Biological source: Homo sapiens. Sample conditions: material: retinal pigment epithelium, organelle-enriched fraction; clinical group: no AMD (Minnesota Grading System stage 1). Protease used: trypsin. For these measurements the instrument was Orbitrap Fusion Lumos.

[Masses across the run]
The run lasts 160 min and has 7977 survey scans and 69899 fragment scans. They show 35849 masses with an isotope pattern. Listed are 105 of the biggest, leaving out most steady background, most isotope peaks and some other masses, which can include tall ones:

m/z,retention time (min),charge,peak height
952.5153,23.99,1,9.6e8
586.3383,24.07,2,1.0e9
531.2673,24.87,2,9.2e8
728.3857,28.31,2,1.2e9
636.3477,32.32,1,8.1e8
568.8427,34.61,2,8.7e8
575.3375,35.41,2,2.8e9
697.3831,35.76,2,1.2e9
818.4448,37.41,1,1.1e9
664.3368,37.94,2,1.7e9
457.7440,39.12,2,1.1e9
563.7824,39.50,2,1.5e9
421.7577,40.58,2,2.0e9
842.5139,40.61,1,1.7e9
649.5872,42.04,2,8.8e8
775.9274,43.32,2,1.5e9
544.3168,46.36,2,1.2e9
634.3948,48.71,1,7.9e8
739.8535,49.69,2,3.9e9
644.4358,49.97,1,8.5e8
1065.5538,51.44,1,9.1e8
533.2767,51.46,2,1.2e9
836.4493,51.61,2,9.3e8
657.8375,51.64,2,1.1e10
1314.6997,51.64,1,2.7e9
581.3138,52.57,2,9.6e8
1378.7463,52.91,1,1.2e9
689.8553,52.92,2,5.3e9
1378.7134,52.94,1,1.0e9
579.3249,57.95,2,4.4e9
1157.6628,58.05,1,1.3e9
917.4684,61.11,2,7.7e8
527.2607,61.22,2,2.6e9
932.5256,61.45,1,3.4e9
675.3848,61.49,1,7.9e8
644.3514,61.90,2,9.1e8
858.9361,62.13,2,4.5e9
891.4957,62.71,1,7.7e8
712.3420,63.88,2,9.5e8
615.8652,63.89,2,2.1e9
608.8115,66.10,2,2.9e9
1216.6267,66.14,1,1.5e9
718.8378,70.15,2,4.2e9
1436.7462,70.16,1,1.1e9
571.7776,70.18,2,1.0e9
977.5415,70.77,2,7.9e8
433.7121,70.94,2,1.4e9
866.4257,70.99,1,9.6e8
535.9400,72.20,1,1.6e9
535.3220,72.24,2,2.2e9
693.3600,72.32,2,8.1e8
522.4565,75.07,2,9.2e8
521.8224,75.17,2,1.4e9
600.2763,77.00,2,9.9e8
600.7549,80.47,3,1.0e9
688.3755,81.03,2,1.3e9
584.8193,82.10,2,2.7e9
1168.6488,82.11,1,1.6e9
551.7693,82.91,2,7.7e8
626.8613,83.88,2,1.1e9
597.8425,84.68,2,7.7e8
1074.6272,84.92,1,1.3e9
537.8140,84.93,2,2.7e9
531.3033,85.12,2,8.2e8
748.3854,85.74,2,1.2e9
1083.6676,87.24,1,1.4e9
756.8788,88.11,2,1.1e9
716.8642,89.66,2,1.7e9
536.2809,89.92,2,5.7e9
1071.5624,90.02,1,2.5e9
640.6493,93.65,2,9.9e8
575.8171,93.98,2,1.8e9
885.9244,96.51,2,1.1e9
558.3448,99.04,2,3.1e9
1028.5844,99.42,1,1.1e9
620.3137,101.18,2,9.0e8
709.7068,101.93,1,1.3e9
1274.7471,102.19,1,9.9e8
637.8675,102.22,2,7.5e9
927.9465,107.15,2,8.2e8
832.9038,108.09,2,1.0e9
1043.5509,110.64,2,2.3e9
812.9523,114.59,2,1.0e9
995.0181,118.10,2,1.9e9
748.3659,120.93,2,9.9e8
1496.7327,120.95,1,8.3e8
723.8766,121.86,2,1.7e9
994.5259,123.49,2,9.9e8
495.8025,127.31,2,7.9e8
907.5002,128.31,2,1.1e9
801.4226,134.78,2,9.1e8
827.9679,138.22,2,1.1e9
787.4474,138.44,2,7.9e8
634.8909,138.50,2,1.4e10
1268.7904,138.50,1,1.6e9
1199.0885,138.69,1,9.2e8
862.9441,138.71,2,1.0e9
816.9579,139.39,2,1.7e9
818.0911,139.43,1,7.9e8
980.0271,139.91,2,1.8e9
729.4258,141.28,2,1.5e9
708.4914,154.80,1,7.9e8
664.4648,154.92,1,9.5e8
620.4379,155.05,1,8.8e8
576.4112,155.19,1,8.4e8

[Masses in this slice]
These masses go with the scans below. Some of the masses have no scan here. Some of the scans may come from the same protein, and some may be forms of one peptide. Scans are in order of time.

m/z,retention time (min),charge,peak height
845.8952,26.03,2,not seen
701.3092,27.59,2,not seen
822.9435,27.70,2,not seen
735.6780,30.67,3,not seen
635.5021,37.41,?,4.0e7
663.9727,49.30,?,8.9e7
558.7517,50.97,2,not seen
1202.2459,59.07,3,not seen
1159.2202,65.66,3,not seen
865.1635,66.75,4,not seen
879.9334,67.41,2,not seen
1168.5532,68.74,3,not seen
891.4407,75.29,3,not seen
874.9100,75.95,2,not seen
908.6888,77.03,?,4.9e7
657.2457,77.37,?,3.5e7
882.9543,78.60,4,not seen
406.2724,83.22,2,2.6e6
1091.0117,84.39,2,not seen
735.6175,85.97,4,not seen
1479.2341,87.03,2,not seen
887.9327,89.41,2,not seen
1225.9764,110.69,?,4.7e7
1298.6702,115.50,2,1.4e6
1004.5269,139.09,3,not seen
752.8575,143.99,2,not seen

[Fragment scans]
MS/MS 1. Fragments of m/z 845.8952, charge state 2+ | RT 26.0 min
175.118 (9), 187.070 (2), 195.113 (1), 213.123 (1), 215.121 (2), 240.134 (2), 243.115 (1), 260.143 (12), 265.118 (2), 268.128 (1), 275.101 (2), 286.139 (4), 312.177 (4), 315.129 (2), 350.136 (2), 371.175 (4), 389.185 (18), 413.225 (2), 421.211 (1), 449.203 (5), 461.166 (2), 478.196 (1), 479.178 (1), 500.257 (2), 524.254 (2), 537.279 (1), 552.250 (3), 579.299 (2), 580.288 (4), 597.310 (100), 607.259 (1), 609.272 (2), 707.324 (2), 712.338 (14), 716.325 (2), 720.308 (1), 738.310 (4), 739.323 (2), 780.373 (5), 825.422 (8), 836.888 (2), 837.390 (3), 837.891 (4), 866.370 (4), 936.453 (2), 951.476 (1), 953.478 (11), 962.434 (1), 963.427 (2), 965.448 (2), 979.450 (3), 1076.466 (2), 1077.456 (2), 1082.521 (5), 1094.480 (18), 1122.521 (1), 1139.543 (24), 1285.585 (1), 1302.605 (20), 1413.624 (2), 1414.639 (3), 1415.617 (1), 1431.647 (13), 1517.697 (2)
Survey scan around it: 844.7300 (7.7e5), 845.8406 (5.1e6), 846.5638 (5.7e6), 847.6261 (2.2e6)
Best candidate: MKEYGEQIDPSTHR [very strong, 99%]
Labelled peaks: y1 = 175.118; y2 = 312.177; y3 = 413.225; y4 = 500.257; y5 = 597.310; y6 = 712.338; y7 = 825.422; y8 = 953.478; y9 = 1082.521; y10 = 1139.543; y11 = 1302.605; y12 = 1431.647; y12++ = 716.325; y13++ = 780.373; b2 = 260.143; b3 = 389.185; b4 = 552.250; b5 = 609.272; b6 = 738.310; b7 = 866.370; b8 = 979.450; b9 = 1094.480; y5-H2O = 579.299; y5-NH3 = 580.288; y8-NH3 = 936.453; y10-NH3 = 1122.521; y11-NH3 = 1285.585; y12-H2O++ = 707.324; b2-NH3 = 243.115; b3-H2O = 371.175; b6-H2O = 720.308; b8-NH3 = 962.434; b9-H2O = 1076.466; b9-NH3 = 1077.456; a4 = 524.254; precursor-H2O++ = 836.888; precursor-NH3++ = 837.390; internal-GE = 187.070; internal-PST-H2O = 268.128; internal-PST = 286.139; internal-GEQ = 315.129; internal-EYG = 350.136; internal-KEY = 421.211; internal-YGEQ = 478.196; internal-EYGE = 479.178; precursor-NH3++ M+1 = 837.891

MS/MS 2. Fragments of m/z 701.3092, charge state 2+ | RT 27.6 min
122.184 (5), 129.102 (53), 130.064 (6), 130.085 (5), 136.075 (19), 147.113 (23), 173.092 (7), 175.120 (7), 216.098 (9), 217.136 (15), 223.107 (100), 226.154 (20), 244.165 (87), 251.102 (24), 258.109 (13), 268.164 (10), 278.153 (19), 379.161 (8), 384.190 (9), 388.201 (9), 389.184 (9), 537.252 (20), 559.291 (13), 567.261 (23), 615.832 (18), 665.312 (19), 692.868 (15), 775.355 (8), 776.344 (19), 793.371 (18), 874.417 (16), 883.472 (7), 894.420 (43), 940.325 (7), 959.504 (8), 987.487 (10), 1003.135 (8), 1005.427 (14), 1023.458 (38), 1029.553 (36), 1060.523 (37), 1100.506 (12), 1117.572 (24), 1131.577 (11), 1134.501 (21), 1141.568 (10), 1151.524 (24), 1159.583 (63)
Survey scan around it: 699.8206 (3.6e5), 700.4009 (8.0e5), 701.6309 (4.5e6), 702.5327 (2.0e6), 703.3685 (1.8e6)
Best candidate: SYQETQQMQMK [very strong, 99%]
Labelled peaks: y1 = 147.113; y2 = 278.153; y4 = 537.252; y5 = 665.312; y6 = 793.371; y7 = 894.420; y8 = 1023.458; y9 = 1151.524; b2 = 251.102; b3 = 379.161; y1-H2O = 129.102; y1-NH3 = 130.085; y3-H2O = 388.201; y3-NH3 = 389.184; y6-NH3 = 776.344; y9-NH3 = 1134.501; y9-H2O++ = 567.261; a2 = 223.107; internal-QE = 258.109; Y immonium = 136.075

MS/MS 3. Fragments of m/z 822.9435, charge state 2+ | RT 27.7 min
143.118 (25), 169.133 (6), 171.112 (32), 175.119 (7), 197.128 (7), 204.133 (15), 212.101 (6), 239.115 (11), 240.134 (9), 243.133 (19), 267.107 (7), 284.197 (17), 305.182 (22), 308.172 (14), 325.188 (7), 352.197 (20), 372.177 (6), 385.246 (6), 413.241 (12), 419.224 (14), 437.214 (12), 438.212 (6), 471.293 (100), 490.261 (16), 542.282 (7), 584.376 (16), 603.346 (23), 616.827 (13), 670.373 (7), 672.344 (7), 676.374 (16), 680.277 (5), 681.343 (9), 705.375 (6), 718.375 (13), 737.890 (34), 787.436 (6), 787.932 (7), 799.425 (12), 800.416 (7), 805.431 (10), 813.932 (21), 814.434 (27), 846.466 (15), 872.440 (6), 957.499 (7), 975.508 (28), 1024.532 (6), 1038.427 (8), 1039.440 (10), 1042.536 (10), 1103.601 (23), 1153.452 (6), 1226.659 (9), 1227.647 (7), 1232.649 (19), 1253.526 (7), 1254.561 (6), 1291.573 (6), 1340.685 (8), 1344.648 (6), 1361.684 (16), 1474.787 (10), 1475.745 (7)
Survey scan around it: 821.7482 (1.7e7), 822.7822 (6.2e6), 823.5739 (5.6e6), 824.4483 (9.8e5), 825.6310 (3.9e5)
Best candidate: AVLEEKEKDLANTGK [very strong, 99%]
Labelled peaks: y2 = 204.133; y3 = 305.182; y4 = 419.224; y5 = 490.261; y6 = 603.346; y7 = 718.375; y8 = 846.466; y9 = 975.508; y10 = 1103.601; y11 = 1232.649; y11++ = 616.827; y12 = 1361.684; y12++ = 681.343; y13 = 1474.787; y13++ = 737.890; b2 = 171.112; b3 = 284.197; b4 = 413.241; b5 = 542.282; b6 = 670.373; b7 = 799.425; b9 = 1042.536; b11 = 1226.659; y9-H2O = 957.499; y12-NH3 = 1344.648; y12-H2O++ = 672.344; b9-H2O = 1024.532; a2 = 143.118; a4 = 385.246; precursor-H2O++ = 813.932; precursor-NH3++ = 814.434; internal-LE = 243.133; internal-LEE = 372.177
Probably mixed in: VAHEPVAPPEDKESESEAKVDGETASDSESR, charge 4, m/z 821.38; its peaks: y1 = 175.119; b3 = 308.172; b4 = 437.214; y10 = 1038.427; y11 = 1153.452

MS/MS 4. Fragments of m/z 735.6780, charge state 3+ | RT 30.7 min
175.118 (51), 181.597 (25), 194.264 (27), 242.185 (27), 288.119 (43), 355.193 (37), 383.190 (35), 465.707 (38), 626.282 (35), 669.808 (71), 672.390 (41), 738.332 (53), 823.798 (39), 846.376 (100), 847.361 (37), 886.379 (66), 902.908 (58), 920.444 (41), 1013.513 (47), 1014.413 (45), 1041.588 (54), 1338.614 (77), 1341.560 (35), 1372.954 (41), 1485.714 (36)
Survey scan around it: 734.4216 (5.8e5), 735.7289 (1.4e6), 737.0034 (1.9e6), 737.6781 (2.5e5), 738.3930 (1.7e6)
Best candidate: EGTLITDHPNIQNHC(cam)HYR [strong, 90%]
Labelled peaks: y1 = 175.118; y6 = 886.379; y7 = 1014.413; y10 = 1338.614; y10++ = 669.808; y11++ = 738.332; y13++ = 846.376; y14++ = 902.908; b3 = 288.119; b4-H2O = 383.190

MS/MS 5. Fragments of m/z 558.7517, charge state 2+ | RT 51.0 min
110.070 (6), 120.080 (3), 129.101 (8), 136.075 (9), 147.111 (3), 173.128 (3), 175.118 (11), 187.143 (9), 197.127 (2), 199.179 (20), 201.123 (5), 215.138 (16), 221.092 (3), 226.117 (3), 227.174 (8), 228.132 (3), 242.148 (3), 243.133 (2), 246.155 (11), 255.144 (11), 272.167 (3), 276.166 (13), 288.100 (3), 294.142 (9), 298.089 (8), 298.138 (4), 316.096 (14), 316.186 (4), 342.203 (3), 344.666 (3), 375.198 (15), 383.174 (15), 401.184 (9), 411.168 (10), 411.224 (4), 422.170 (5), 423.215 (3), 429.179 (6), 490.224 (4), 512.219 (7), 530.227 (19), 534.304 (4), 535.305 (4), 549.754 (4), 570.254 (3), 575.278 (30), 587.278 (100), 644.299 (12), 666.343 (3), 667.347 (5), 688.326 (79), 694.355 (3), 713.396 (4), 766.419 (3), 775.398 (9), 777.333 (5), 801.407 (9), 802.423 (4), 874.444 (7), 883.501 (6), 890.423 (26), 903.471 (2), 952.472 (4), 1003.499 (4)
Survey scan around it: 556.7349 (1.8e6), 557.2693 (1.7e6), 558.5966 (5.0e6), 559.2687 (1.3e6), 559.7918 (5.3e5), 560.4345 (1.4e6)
Best candidate: C(pyrocam)ATITPDEAR [moderate, 70%]
Labelled peaks: y1 = 175.118; y2 = 246.155; y3 = 375.198; y4 = 490.224; y5 = 587.278; y5++ = 294.142; y6 = 688.326; y6++ = 344.666; y7 = 801.407; b3 = 316.096; b4 = 429.179; b5 = 530.227; y5-NH3 = 570.254; b4-H2O = 411.168; b5-H2O = 512.219; a3 = 288.100; a4 = 401.184; internal-TI-CO = 187.143; internal-TI-H2O = 197.127; internal-TI = 215.138; internal-TIT = 316.186

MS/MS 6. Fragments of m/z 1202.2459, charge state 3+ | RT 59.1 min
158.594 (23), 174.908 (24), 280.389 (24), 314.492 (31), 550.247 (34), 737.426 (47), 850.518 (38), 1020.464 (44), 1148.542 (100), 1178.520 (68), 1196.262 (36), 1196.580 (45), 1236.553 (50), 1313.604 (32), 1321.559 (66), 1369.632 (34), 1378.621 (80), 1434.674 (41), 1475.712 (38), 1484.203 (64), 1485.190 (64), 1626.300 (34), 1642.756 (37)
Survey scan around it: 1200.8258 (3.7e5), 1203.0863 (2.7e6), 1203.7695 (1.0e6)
Best candidate: KNNPAIVIIGNN(deam)GQIHYDHQNDGASQALASC(cam)QR [moderate, 75%]; KNNPAIVIIGNNGQIHYDHQN(deam)DGASQALASC(cam)QR [very weak, 10%]
Labelled peaks for the first candidate: y4 = 550.247; y11 = 1148.542; y15 = 1642.756; y21++ = 1178.520; y24++ = 1321.559; y26++ = 1434.674; y27++ = 1484.203; b7 = 737.426; b8 = 850.518; precursor-H2O+++ = 1196.262; precursor-NH3+++ = 1196.580

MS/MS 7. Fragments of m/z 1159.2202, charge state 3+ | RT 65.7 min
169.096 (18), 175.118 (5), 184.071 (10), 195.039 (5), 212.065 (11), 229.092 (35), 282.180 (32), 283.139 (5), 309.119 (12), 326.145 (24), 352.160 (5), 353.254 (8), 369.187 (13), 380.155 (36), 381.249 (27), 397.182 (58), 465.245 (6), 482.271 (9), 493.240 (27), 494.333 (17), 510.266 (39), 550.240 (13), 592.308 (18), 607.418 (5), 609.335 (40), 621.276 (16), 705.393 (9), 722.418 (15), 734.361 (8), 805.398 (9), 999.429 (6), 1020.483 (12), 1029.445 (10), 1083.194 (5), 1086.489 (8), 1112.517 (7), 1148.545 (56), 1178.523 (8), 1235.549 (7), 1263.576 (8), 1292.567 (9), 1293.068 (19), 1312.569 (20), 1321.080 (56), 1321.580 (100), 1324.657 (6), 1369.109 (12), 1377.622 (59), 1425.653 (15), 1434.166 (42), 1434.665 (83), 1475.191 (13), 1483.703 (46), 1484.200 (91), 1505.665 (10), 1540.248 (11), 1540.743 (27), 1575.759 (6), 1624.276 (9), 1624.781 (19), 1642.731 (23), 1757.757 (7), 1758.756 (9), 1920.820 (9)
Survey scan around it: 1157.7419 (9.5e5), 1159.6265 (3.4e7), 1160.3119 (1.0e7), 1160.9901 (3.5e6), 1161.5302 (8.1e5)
Best candidate: NNPAIVIIGNNGQIHYDHQNDGASQALASC(cam)QR [very strong, 99%]
Labelled peaks: y1 = 175.118; y4 = 550.240; y5 = 621.276; y6 = 734.361; y7 = 805.398; y9 = 1020.483; y11 = 1148.545; y12 = 1263.576; y13 = 1377.622; y14 = 1505.665; y15 = 1642.731; y16 = 1757.757; y17 = 1920.820; y18++ = 1029.445; y21++ = 1178.523; y22++ = 1235.549; y23++ = 1292.567; y24++ = 1321.080; y26++ = 1434.166; y27++ = 1483.703; y28++ = 1540.248; y29++ = 1575.759; y30++ = 1624.276; y30+++ = 1083.194; b2 = 229.092; b3 = 326.145; b4 = 397.182; b5 = 510.266; b6 = 609.335; b7 = 722.418; y24-NH3++ = 1312.569; y25-NH3++ = 1369.109; y26-NH3++ = 1425.653; y27-NH3++ = 1475.191; b2-NH3 = 212.065; b3-NH3 = 309.119; b4-NH3 = 380.155; b5-NH3 = 493.240; b6-NH3 = 592.308; b7-NH3 = 705.393; a4 = 369.187; a5 = 482.271; internal-PA = 169.096; internal-PAI = 282.180; internal-NPA = 283.139; internal-PAIV = 381.249; internal-PAIVI = 494.333; internal-PAIVII = 607.418; y23++ M+1 = 1293.068; y24++ M+1 = 1321.580; y26++ M+1 = 1434.665; y27++ M+1 = 1484.200; y28++ M+1 = 1540.743; y30++ M+1 = 1624.781; y16 M+1 = 1758.756

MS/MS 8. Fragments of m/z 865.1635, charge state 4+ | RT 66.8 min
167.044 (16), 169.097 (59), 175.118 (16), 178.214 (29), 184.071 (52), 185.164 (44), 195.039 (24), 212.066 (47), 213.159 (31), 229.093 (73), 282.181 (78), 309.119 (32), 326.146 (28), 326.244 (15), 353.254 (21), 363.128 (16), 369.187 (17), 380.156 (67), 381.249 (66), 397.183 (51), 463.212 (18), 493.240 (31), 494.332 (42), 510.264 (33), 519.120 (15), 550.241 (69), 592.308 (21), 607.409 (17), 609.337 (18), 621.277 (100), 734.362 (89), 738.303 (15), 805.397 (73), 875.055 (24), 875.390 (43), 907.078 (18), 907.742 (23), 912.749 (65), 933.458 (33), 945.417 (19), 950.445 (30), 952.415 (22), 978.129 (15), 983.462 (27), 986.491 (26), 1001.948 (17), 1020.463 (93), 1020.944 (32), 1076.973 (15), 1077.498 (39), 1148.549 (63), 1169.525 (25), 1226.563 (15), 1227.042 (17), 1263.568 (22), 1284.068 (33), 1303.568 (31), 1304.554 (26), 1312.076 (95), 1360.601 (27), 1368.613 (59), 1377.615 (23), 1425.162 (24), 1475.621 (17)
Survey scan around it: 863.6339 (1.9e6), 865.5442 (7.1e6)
Against scan 7, the neutral mass is about 18.01 Da lighter. Shared peaks include scan 7's y1, y4, y5, y6, y7, y11, y12 and y13. Moved by the same mass, divided by the ion's charge: scan 7's y21++ to 1169.525, y24++ to 1312.076, y26++ to 1425.162.
Best candidate: NNPAIVIIGNNGQIHYD(-h2o)HQNDGASQALASC(cam)QR [moderate, 80%]
Labelled peaks: y1 = 175.118; y3 = 463.212; y4 = 550.241; y5 = 621.277; y6 = 734.362; y7 = 805.397; y8 = 933.458; y11 = 1148.549; y12 = 1263.568; y13 = 1377.615; y19++ = 1076.973; y21++ = 1169.525; y24++ = 1312.076; y24+++ = 875.055; y25++ = 1368.613; y25+++ = 912.749; y26++ = 1425.162; y26+++ = 950.445; y27+++ = 983.462; b2 = 229.093; b3 = 326.146; b4 = 397.183; b5 = 510.264; b6 = 609.337; y13-NH3 = 1360.601; y24-NH3++ = 1303.568; b2-NH3 = 212.066; b3-NH3 = 309.119; b4-NH3 = 380.156; b5-NH3 = 493.240; b6-NH3 = 592.308; a4 = 369.187; internal-PA = 169.097; internal-IV-CO = 185.164; internal-IV = 213.159; internal-PAI = 282.181; internal-IVI = 326.244; internal-PAIV = 381.249; internal-PAIVI = 494.332; y24+++ M+1 = 875.390

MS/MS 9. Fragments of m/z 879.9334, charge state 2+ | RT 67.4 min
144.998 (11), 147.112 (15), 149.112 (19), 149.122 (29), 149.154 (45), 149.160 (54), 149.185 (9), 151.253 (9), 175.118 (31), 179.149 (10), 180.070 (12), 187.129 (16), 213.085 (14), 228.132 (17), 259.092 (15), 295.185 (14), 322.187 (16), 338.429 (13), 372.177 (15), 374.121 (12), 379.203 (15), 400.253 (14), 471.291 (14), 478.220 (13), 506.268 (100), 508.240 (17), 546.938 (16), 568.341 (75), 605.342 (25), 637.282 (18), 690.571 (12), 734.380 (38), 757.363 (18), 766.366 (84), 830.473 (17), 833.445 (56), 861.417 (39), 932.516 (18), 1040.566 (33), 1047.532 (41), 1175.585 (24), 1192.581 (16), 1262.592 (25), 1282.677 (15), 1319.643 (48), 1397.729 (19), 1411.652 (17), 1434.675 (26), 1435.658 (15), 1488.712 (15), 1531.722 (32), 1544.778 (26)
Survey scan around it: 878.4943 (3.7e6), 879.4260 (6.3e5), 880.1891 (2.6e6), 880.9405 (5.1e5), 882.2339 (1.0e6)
Best candidate: INPDGSQS(fo)VVEVPYAR [strong, 90%]
Labelled peaks: y1 = 175.118; y4 = 506.268; y5 = 605.342; y6 = 734.380; y7 = 833.445; y8 = 932.516; y9 = 1047.532; y10 = 1175.585; y12 = 1319.643; y13 = 1434.675; y14 = 1531.722; y14++ = 766.366; b2 = 228.132; y14-H2O++ = 757.363; internal-PD = 213.085

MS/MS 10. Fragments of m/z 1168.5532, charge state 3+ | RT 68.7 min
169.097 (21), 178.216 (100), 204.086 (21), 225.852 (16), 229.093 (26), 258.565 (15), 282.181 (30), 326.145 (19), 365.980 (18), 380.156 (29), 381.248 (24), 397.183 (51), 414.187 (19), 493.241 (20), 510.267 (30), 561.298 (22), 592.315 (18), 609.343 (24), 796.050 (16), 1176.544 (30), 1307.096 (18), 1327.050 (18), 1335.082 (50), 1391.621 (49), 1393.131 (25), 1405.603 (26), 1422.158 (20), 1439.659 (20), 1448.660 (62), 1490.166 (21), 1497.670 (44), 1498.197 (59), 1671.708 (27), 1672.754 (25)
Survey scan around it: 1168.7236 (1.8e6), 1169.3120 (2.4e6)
Best candidate: NNPAIVIIGNNGQIHYDHQNDGAS(fo)QALASC(cam)QR [very weak, 20%]; NNPAIVIIGNNGQIHYDHQNDGASQALAS(fo)C(cam)QR [very weak, 20%]
Labelled peaks for the first candidate: y11 = 1176.544; y13 = 1405.603; y24++ = 1335.082; y25++ = 1391.621; b2 = 229.093; b3 = 326.145; b4 = 397.183; b5 = 510.267; b6 = 609.343; y26-NH3++ = 1439.659; b4-NH3 = 380.156; b5-NH3 = 493.241; b6-NH3 = 592.315; internal-PA = 169.097; internal-PAI = 282.181; internal-PAIV = 381.248

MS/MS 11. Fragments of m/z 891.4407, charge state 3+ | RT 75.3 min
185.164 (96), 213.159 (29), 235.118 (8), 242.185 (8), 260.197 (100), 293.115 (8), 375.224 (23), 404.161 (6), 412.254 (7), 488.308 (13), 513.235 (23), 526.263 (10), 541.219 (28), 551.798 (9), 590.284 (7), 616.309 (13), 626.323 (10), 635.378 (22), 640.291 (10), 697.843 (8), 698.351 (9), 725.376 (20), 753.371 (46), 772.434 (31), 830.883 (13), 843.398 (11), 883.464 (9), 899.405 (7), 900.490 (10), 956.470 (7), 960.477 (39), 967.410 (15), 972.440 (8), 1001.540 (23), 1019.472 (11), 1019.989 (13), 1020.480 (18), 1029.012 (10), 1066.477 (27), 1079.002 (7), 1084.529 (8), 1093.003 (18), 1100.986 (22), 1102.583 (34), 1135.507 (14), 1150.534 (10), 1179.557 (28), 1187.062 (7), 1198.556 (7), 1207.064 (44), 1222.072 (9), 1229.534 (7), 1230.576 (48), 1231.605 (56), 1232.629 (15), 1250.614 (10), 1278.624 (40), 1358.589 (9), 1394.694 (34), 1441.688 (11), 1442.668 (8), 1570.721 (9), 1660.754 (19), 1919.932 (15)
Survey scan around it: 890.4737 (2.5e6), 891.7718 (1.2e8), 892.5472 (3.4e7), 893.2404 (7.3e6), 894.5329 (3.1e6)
Best candidate: LVSGMQHPGSAGGVYETTQHFIDIK [very strong, 99%]
Labelled peaks: y2 = 260.197; y3 = 375.224; y4 = 488.308; y5 = 635.378; y6 = 772.434; y7 = 900.490; y8 = 1001.540; y9 = 1102.583; y9++ = 551.798; y11 = 1394.694; y11++ = 697.843; y18 = 1919.932; y18++ = 960.477; y19++ = 1029.012; y22++ = 1187.062; y23++ = 1230.576; b2 = 213.159; b6 = 616.309; b7 = 753.371; b13 = 1179.557; b13++ = 590.284; b14 = 1278.624; b15 = 1441.688; b16 = 1570.721; b20++ = 1019.472; b21++ = 1093.003; b23++ = 1207.064; y2-H2O = 242.185; y7-NH3 = 883.464; y19-H2O++ = 1019.989; y19-NH3++ = 1020.480; y20-NH3++ = 1084.529; y23-NH3++ = 1222.072; b23-NH3++ = 1198.556; a2 = 185.164; a7 = 725.376; internal-HP = 235.118; internal-YE = 293.115; internal-SGMQ = 404.161; y11++ M+1 = 698.351

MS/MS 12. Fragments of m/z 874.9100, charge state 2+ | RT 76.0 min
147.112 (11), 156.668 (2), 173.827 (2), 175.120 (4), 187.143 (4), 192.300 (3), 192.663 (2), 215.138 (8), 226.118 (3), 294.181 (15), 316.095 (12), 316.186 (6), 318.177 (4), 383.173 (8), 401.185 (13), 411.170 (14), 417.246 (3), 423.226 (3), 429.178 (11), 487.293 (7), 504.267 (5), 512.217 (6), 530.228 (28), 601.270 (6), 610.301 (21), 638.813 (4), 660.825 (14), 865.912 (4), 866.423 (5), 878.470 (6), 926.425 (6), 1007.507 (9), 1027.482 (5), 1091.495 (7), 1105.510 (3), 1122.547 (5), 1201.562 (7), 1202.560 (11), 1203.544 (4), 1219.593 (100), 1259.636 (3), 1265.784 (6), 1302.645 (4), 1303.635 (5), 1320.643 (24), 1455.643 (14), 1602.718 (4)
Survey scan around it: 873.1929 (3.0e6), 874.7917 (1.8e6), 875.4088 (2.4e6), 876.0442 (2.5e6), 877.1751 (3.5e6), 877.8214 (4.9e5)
Best candidate: C(pyrocam)ATITPDEARVEEFK [moderate, 70%]
Labelled peaks: y1 = 147.112; y2 = 294.181; y3 = 423.226; y7 = 878.470; y8 = 1007.507; y8++ = 504.267; y9 = 1122.547; y10 = 1219.593; y10++ = 610.301; y11 = 1320.643; y11++ = 660.825; b3 = 316.095; b4 = 429.178; b5 = 530.228; b13 = 1455.643; b14 = 1602.718; y9-NH3 = 1105.510; y10-NH3 = 1202.560; y11-H2O = 1302.645; y11-NH3 = 1303.635; b4-H2O = 411.170; b5-H2O = 512.217; a4 = 401.185; precursor-H2O++ = 865.912; internal-TI-CO = 187.143; internal-TI = 215.138; internal-TIT = 316.186

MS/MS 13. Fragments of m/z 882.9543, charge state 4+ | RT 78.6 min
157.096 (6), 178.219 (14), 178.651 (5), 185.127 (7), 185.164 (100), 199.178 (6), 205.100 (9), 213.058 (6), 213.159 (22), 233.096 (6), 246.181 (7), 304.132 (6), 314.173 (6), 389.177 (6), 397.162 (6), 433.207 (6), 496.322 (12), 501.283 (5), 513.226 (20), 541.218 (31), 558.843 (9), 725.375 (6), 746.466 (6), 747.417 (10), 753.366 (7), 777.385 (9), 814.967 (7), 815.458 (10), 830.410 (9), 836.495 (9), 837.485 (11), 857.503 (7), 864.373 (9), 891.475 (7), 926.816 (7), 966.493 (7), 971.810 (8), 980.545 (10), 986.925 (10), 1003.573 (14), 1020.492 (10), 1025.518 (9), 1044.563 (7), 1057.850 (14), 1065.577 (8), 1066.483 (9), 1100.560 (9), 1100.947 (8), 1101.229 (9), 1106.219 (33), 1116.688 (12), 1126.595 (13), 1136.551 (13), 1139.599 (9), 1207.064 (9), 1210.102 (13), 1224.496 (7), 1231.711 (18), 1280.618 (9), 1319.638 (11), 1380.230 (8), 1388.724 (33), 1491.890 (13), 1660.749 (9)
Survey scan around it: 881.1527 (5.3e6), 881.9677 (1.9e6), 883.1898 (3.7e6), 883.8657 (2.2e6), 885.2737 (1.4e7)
Against scan 11, this peptide measures about 856.49 Da heavier. Recurring here: scan 11's b2, b7 and b23++. Shifted by that mass, divided by the ion's charge: that scan's y2 to 1116.688 (y9 here), y3 to 1231.711 (y10 here), y18++ to 1388.724 (y25++ here).
Best candidate: LVSGMQHPGSAGGVYETTQHFIDIKEHLHIVK [strong, 90%]
Labelled peaks: y2 = 246.181; y4 = 496.322; y6 = 746.466; y9 = 1116.688; y9++ = 558.843; y10 = 1231.711; y13++ = 814.967; y17++ = 1044.563; y25++ = 1388.724; y30+++ = 1106.219; b2 = 213.159; b7 = 753.366; b23++ = 1207.064; y7-H2O = 857.503; a2 = 185.164; a7 = 725.375; internal-GV = 157.096; internal-MQH = 397.162

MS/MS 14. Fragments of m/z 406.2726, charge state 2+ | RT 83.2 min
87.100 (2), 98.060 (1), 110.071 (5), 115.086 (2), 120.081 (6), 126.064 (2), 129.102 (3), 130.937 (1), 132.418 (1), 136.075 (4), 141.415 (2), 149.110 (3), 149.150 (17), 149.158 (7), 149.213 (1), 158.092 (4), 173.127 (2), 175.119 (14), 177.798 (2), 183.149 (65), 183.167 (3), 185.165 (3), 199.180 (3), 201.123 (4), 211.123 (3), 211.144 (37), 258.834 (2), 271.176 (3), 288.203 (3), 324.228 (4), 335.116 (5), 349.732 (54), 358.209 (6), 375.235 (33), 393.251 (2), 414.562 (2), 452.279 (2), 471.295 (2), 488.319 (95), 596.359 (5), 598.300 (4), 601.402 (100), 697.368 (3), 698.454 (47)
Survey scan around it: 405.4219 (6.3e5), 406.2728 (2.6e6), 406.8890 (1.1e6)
Best candidate: LPLISLR [very strong, 98%]
Labelled peaks: y1 = 175.119; y2 = 288.203; y3 = 375.235; y4 = 488.319; y5 = 601.402; y6 = 698.454; y6++ = 349.732; b2 = 211.144; b3 = 324.228; y1-NH3 = 158.092; y2-NH3 = 271.176; y3-NH3 = 358.209; y4-NH3 = 471.295; a2 = 183.149; internal-IS-CO = 173.127; internal-IS = 201.123

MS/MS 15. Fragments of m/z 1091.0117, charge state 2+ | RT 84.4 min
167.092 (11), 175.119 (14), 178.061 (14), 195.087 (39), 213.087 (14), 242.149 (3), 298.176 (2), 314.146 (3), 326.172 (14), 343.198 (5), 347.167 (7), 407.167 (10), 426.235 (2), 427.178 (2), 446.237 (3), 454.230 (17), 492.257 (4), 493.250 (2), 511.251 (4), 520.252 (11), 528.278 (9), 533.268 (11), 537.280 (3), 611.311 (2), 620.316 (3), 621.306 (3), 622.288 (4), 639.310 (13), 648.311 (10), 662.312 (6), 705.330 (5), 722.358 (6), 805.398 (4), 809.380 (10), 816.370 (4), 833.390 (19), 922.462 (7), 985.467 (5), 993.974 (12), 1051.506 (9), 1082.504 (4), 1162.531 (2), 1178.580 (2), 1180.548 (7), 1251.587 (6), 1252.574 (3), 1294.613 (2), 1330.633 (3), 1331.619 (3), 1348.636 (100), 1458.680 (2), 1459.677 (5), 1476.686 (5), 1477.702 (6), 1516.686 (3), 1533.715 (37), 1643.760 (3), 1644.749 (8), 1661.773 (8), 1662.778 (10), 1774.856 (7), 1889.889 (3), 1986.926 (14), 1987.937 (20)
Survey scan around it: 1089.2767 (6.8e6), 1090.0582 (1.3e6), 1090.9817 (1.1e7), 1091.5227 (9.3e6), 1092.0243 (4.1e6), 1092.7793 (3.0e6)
Best candidate: GHPDLQGQPAEEIFESVGDR [very strong, 99%]
Labelled peaks: y1 = 175.119; y3 = 347.167; y4 = 446.237; y5 = 533.268; y6 = 662.312; y7 = 809.380; y8 = 922.462; y9 = 1051.506; y10 = 1180.548; y11 = 1251.587; y12 = 1348.636; y13 = 1476.686; y14 = 1533.715; y15 = 1661.773; y16 = 1774.856; y17 = 1889.889; y18 = 1986.926; y18++ = 993.974; b2 = 195.087; b4 = 407.167; b5 = 520.252; b6 = 648.311; b7 = 705.330; b8 = 833.390; y10-H2O = 1162.531; y12-H2O = 1330.633; y12-NH3 = 1331.619; y13-H2O = 1458.680; y13-NH3 = 1459.677; y14-NH3 = 1516.686; y15-H2O = 1643.760; y15-NH3 = 1644.749; y18-NH3++ = 985.467; b8-NH3 = 816.370; a2 = 167.092; a5 = 492.257; a6 = 620.316; a8 = 805.398; precursor-NH3++ = 1082.504; internal-PD = 213.087; internal-LQ = 242.149; internal-QGQ = 314.146; internal-PDL = 326.172; internal-PDLQ = 454.230; internal-PDLQG = 511.251; internal-PDLQGQ = 639.310; y13 M+1 = 1477.702; y15 M+1 = 1662.778; y18 M+1 = 1987.937

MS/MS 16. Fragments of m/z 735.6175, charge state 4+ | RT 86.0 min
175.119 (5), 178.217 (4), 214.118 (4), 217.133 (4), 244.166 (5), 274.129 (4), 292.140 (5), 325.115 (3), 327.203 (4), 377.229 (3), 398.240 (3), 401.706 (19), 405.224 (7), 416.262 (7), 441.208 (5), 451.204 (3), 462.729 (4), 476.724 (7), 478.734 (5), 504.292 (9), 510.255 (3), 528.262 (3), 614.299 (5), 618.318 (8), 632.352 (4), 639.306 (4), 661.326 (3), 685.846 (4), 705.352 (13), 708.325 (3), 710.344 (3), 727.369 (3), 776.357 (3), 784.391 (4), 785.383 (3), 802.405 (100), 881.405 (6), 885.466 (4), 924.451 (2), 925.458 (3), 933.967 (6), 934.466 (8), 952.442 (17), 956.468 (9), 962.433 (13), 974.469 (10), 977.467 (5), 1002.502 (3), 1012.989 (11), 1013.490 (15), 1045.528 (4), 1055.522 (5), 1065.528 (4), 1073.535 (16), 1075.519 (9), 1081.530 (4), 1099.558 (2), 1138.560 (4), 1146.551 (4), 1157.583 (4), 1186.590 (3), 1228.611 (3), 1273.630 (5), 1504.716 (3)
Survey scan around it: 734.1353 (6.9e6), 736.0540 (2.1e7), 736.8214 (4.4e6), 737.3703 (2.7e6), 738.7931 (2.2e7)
Best candidate: GPHLVQSD(-h2o)GTVPFWAHAGNAIPSSDQIR [weak, 50%]; GPHLVQSDGT(-h2o)VPFWAHAGNAIPSSDQIR [very weak, 20%]; GPHLVQS(-h2o)DGTVPFWAHAGNAIPSSDQIR [very weak, 15%]
Labelled peaks for the first candidate: y1 = 175.119; y3 = 416.262; y5 = 618.318; y6 = 705.352; y7 = 802.405; y7++ = 401.706; y11 = 1157.583; y17++ = 933.967; b3 = 292.140; b4 = 405.224; b5 = 504.292; b6 = 632.352; b10 = 974.469; b11 = 1073.535; b19++ = 977.467; b20++ = 1012.989; y7-H2O = 784.391; y7-NH3 = 785.383; y17-NH3++ = 925.458; b3-H2O = 274.129; b10-H2O++ = 478.734; b11-H2O = 1055.522; b11-H2O++ = 528.262; a4 = 377.229; internal-PFWAH = 639.306; internal-PFWAHA = 710.344; y17++ M+1 = 934.466; b20++ M+1 = 1013.490

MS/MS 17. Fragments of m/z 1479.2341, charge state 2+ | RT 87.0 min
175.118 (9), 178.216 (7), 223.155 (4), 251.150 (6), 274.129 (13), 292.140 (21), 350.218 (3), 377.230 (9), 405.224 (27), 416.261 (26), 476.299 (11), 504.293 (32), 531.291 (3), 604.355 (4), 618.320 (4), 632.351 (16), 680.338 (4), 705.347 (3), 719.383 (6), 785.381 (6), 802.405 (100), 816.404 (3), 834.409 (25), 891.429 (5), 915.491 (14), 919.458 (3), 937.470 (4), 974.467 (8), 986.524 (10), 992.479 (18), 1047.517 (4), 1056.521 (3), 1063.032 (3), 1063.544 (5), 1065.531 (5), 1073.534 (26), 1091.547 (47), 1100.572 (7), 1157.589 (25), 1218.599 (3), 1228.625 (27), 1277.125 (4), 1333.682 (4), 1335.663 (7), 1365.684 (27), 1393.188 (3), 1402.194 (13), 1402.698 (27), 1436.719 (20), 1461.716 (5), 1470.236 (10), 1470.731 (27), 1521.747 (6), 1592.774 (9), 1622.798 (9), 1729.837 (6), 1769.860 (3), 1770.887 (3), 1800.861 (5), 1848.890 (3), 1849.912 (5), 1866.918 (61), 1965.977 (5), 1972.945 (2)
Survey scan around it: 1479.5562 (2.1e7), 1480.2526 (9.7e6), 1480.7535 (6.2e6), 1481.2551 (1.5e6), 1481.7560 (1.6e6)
Best candidate: GPHLVQSDGTVPFWAHAGNAIPSSDQIR [very strong, 99%]
Labelled peaks: y1 = 175.118; y3 = 416.261; y4 = 531.291; y5 = 618.320; y6 = 705.347; y7 = 802.405; y8 = 915.491; y9 = 986.524; y10 = 1100.572; y11 = 1157.589; y12 = 1228.625; y13 = 1365.684; y14 = 1436.719; y15 = 1622.798; y16 = 1769.860; y17 = 1866.918; y18 = 1965.977; y24++ = 1277.125; y26++ = 1402.194; b3 = 292.140; b4 = 405.224; b5 = 504.293; b6 = 632.351; b7 = 719.383; b8 = 834.409; b9 = 891.429; b10 = 992.479; b11 = 1091.547; b13 = 1335.663; b14 = 1521.747; b15 = 1592.774; b16 = 1729.837; y7-NH3 = 785.381; y17-NH3 = 1849.912; y26-H2O++ = 1393.188; b3-H2O = 274.129; b8-H2O = 816.404; b10-H2O = 974.467; b11-H2O = 1073.534; a4 = 377.230; a5 = 476.299; a6 = 604.355; a11 = 1063.544; precursor-H2O++ = 1470.236; precursor-NH3++ = 1470.731; internal-HL-CO = 223.155; internal-HL = 251.150; internal-HLV = 350.218; y26++ M+1 = 1402.698

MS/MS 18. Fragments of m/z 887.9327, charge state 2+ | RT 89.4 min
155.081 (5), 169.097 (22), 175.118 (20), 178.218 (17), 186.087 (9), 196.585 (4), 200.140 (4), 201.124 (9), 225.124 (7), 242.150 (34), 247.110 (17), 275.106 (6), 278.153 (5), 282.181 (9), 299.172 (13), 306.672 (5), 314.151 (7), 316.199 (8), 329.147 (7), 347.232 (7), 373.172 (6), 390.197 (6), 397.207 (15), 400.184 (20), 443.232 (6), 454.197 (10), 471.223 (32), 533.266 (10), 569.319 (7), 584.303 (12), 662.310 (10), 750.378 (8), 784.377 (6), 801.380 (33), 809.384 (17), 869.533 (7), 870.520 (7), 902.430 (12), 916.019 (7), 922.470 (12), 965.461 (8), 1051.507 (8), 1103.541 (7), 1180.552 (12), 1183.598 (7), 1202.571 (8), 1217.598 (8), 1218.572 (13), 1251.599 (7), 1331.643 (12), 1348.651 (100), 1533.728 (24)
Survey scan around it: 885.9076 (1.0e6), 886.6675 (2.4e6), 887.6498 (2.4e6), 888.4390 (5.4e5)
Compared with scan 15, the neutral mass is about 406.16 Da lighter. The peaks in common include scan 15's y6, y7, y8, y9, y10, y11, y12 and y14. Moved by the same mass: that scan's b6 to 242.150 (b2 here), b7 to 299.172 (b3 here).
Best candidate: LQGQPAEEIFESVGDR [very strong, 99%]
Labelled peaks: y1 = 175.118; y5 = 533.266; y6 = 662.310; y7 = 809.384; y8 = 922.470; y9 = 1051.507; y10 = 1180.552; y11 = 1251.599; y12 = 1348.651; y14 = 1533.728; b2 = 242.150; b3 = 299.172; b2-NH3 = 225.124; internal-PA = 169.097; internal-QG = 186.087; internal-ESVG = 373.172

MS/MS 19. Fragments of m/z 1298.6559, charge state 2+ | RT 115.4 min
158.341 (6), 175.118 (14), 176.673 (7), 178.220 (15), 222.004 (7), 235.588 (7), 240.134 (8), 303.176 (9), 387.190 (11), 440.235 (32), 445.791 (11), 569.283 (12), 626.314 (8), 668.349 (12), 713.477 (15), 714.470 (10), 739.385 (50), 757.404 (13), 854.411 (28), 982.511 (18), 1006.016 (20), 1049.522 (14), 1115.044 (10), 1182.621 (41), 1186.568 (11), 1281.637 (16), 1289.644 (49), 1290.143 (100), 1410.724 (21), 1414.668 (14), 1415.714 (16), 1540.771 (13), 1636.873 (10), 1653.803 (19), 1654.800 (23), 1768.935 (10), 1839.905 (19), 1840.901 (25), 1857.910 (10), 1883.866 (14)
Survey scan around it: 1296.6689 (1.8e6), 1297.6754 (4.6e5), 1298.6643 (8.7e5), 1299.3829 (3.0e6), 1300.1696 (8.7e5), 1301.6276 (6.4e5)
Best candidate: EKEISGLWNELDSLKDAVEHQR [very strong, 99%]
Labelled peaks: y1 = 175.118; y2 = 303.176; y3 = 440.235; y4 = 569.283; y5 = 668.349; y6 = 739.385; y7 = 854.411; y8 = 982.511; y10 = 1182.621; y12 = 1410.724; y14 = 1653.803; y15 = 1839.905; b3 = 387.190; b7 = 757.404; b10 = 1186.568; b12 = 1414.668; b16 = 1857.910; b2-H2O = 240.134; b6-H2O = 626.314; b11-H2O = 1281.637; b16-NH3 = 1840.901; b18-NH3++ = 1006.016; precursor-H2O++ = 1289.644; precursor-NH3++ = 1290.143; y14 M+1 = 1654.800

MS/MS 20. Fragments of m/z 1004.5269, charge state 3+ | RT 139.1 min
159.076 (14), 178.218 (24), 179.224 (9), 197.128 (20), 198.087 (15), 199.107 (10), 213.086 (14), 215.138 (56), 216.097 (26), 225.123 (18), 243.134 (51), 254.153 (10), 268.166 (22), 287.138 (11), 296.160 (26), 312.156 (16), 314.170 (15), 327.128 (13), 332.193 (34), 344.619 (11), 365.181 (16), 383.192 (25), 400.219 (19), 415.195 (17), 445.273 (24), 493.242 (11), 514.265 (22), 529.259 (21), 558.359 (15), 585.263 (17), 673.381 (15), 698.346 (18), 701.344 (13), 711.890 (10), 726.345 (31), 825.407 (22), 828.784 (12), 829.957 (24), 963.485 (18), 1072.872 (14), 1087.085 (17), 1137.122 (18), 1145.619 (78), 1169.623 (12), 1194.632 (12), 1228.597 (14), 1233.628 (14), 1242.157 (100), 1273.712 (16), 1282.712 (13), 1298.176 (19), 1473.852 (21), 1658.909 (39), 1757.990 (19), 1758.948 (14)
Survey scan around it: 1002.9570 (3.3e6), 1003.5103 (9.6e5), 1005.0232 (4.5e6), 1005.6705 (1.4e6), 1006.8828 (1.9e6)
Best candidate: none found

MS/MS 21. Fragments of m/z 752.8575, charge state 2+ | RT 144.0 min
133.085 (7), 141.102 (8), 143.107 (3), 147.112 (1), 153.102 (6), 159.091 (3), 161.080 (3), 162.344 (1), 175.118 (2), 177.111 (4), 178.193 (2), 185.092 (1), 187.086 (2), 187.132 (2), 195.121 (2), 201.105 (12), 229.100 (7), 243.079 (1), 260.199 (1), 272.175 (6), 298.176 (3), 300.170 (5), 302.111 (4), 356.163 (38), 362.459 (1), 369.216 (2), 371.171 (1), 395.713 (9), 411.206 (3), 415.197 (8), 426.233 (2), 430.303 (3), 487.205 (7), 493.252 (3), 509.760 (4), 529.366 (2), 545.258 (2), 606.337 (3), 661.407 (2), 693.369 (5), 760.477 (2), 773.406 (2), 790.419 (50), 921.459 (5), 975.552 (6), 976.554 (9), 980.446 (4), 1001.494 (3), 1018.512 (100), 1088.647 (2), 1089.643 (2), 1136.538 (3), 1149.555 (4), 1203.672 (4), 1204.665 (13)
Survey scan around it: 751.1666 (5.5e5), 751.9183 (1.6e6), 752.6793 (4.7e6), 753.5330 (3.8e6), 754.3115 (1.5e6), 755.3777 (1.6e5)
Best candidate: C(pyrocam)VLMPMPSLGFNR [moderate, 75%]
Labelled peaks: y1 = 175.118; y4 = 493.252; y5 = 606.337; y6 = 693.369; y7 = 790.419; y7++ = 395.713; y8 = 921.459; y9 = 1018.512; y9++ = 509.760; y10 = 1149.555; b2 = 243.079; b3 = 356.163; b4 = 487.205; y9-NH3 = 1001.494; internal-PS = 185.092; internal-MP-CO = 201.105; internal-MP = 229.100; internal-PSL = 298.176

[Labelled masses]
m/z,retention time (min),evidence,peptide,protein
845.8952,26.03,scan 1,MKEYGEQIDPSTHR,CNPY2
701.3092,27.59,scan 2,SYQETQQMQMK,KTN1
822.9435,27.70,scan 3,AVLEEKEKDLANTGK,KTN1
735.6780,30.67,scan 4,EGTLITDHPNIQNHC(cam)HYR,ADAM9
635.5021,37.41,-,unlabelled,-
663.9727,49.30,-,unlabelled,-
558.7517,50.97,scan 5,C(pyrocam)ATITPDEAR (uncertain),"IDH2, if the peptide is right"
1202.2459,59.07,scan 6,KNNPAIVIIGNN(deam)GQIHYDHQNDGASQALASC(cam)QR (site uncertain),LMAN1
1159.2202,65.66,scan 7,NNPAIVIIGNNGQIHYDHQNDGASQALASC(cam)QR,LMAN1
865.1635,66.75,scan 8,NNPAIVIIGNNGQIHYD(-h2o)HQNDGASQALASC(cam)QR (uncertain),"LMAN1, if the peptide is right"
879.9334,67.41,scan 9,INPDGSQS(fo)VVEVPYAR,CNPY2
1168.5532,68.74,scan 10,NNPAIVIIGNNGQIHYDHQNDGAS(fo)QALASC(cam)QR (only a guess),"LMAN1, if the peptide is right"
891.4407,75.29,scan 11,LVSGMQHPGSAGGVYETTQHFIDIK,LMAN1
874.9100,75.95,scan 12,C(pyrocam)ATITPDEARVEEFK (uncertain),"IDH2, if the peptide is right"
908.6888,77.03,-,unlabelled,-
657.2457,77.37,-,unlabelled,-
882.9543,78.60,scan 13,LVSGMQHPGSAGGVYETTQHFIDIKEHLHIVK,LMAN1
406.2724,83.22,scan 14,LPLISLR,VPS13A (or a close relative)
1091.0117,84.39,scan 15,GHPDLQGQPAEEIFESVGDR,LMAN1
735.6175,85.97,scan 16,GPHLVQSD(-h2o)GTVPFWAHAGNAIPSSDQIR (site uncertain),LMAN1
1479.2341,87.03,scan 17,GPHLVQSDGTVPFWAHAGNAIPSSDQIR,LMAN1
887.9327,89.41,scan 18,LQGQPAEEIFESVGDR,LMAN1
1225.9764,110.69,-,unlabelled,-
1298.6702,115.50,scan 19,EKEISGLWNELDSLKDAVEHQR,KTN1
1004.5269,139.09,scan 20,unlabelled,-
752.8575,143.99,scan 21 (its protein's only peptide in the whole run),C(pyrocam)VLMPMPSLGFNR (uncertain),"YIPF4, if the peptide is right (rests on one peptide)"

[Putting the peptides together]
- Scans 1 and 9: 2 peptides of Protein canopy homolog 2 (CNPY2, Q9Y2B0). These scans cover residues 58-73 and 89-102 of its 182 residues.
- Scans 2, 3 and 19: 3 peptides of Kinectin (KTN1, Q86UP2). These scans cover residues 397-407, 881-895 and 1005-1026 of its 1357 residues.
- Scans 6, 7, 11, 13, 15, 16, 17 and 18: 7 peptides of Protein ERGIC-53 (LMAN1, P49257). These scans cover residues 54-81, 160-192, 310-329 and 416-447 of its 510 residues. Scans 8 and 10 may belong here too.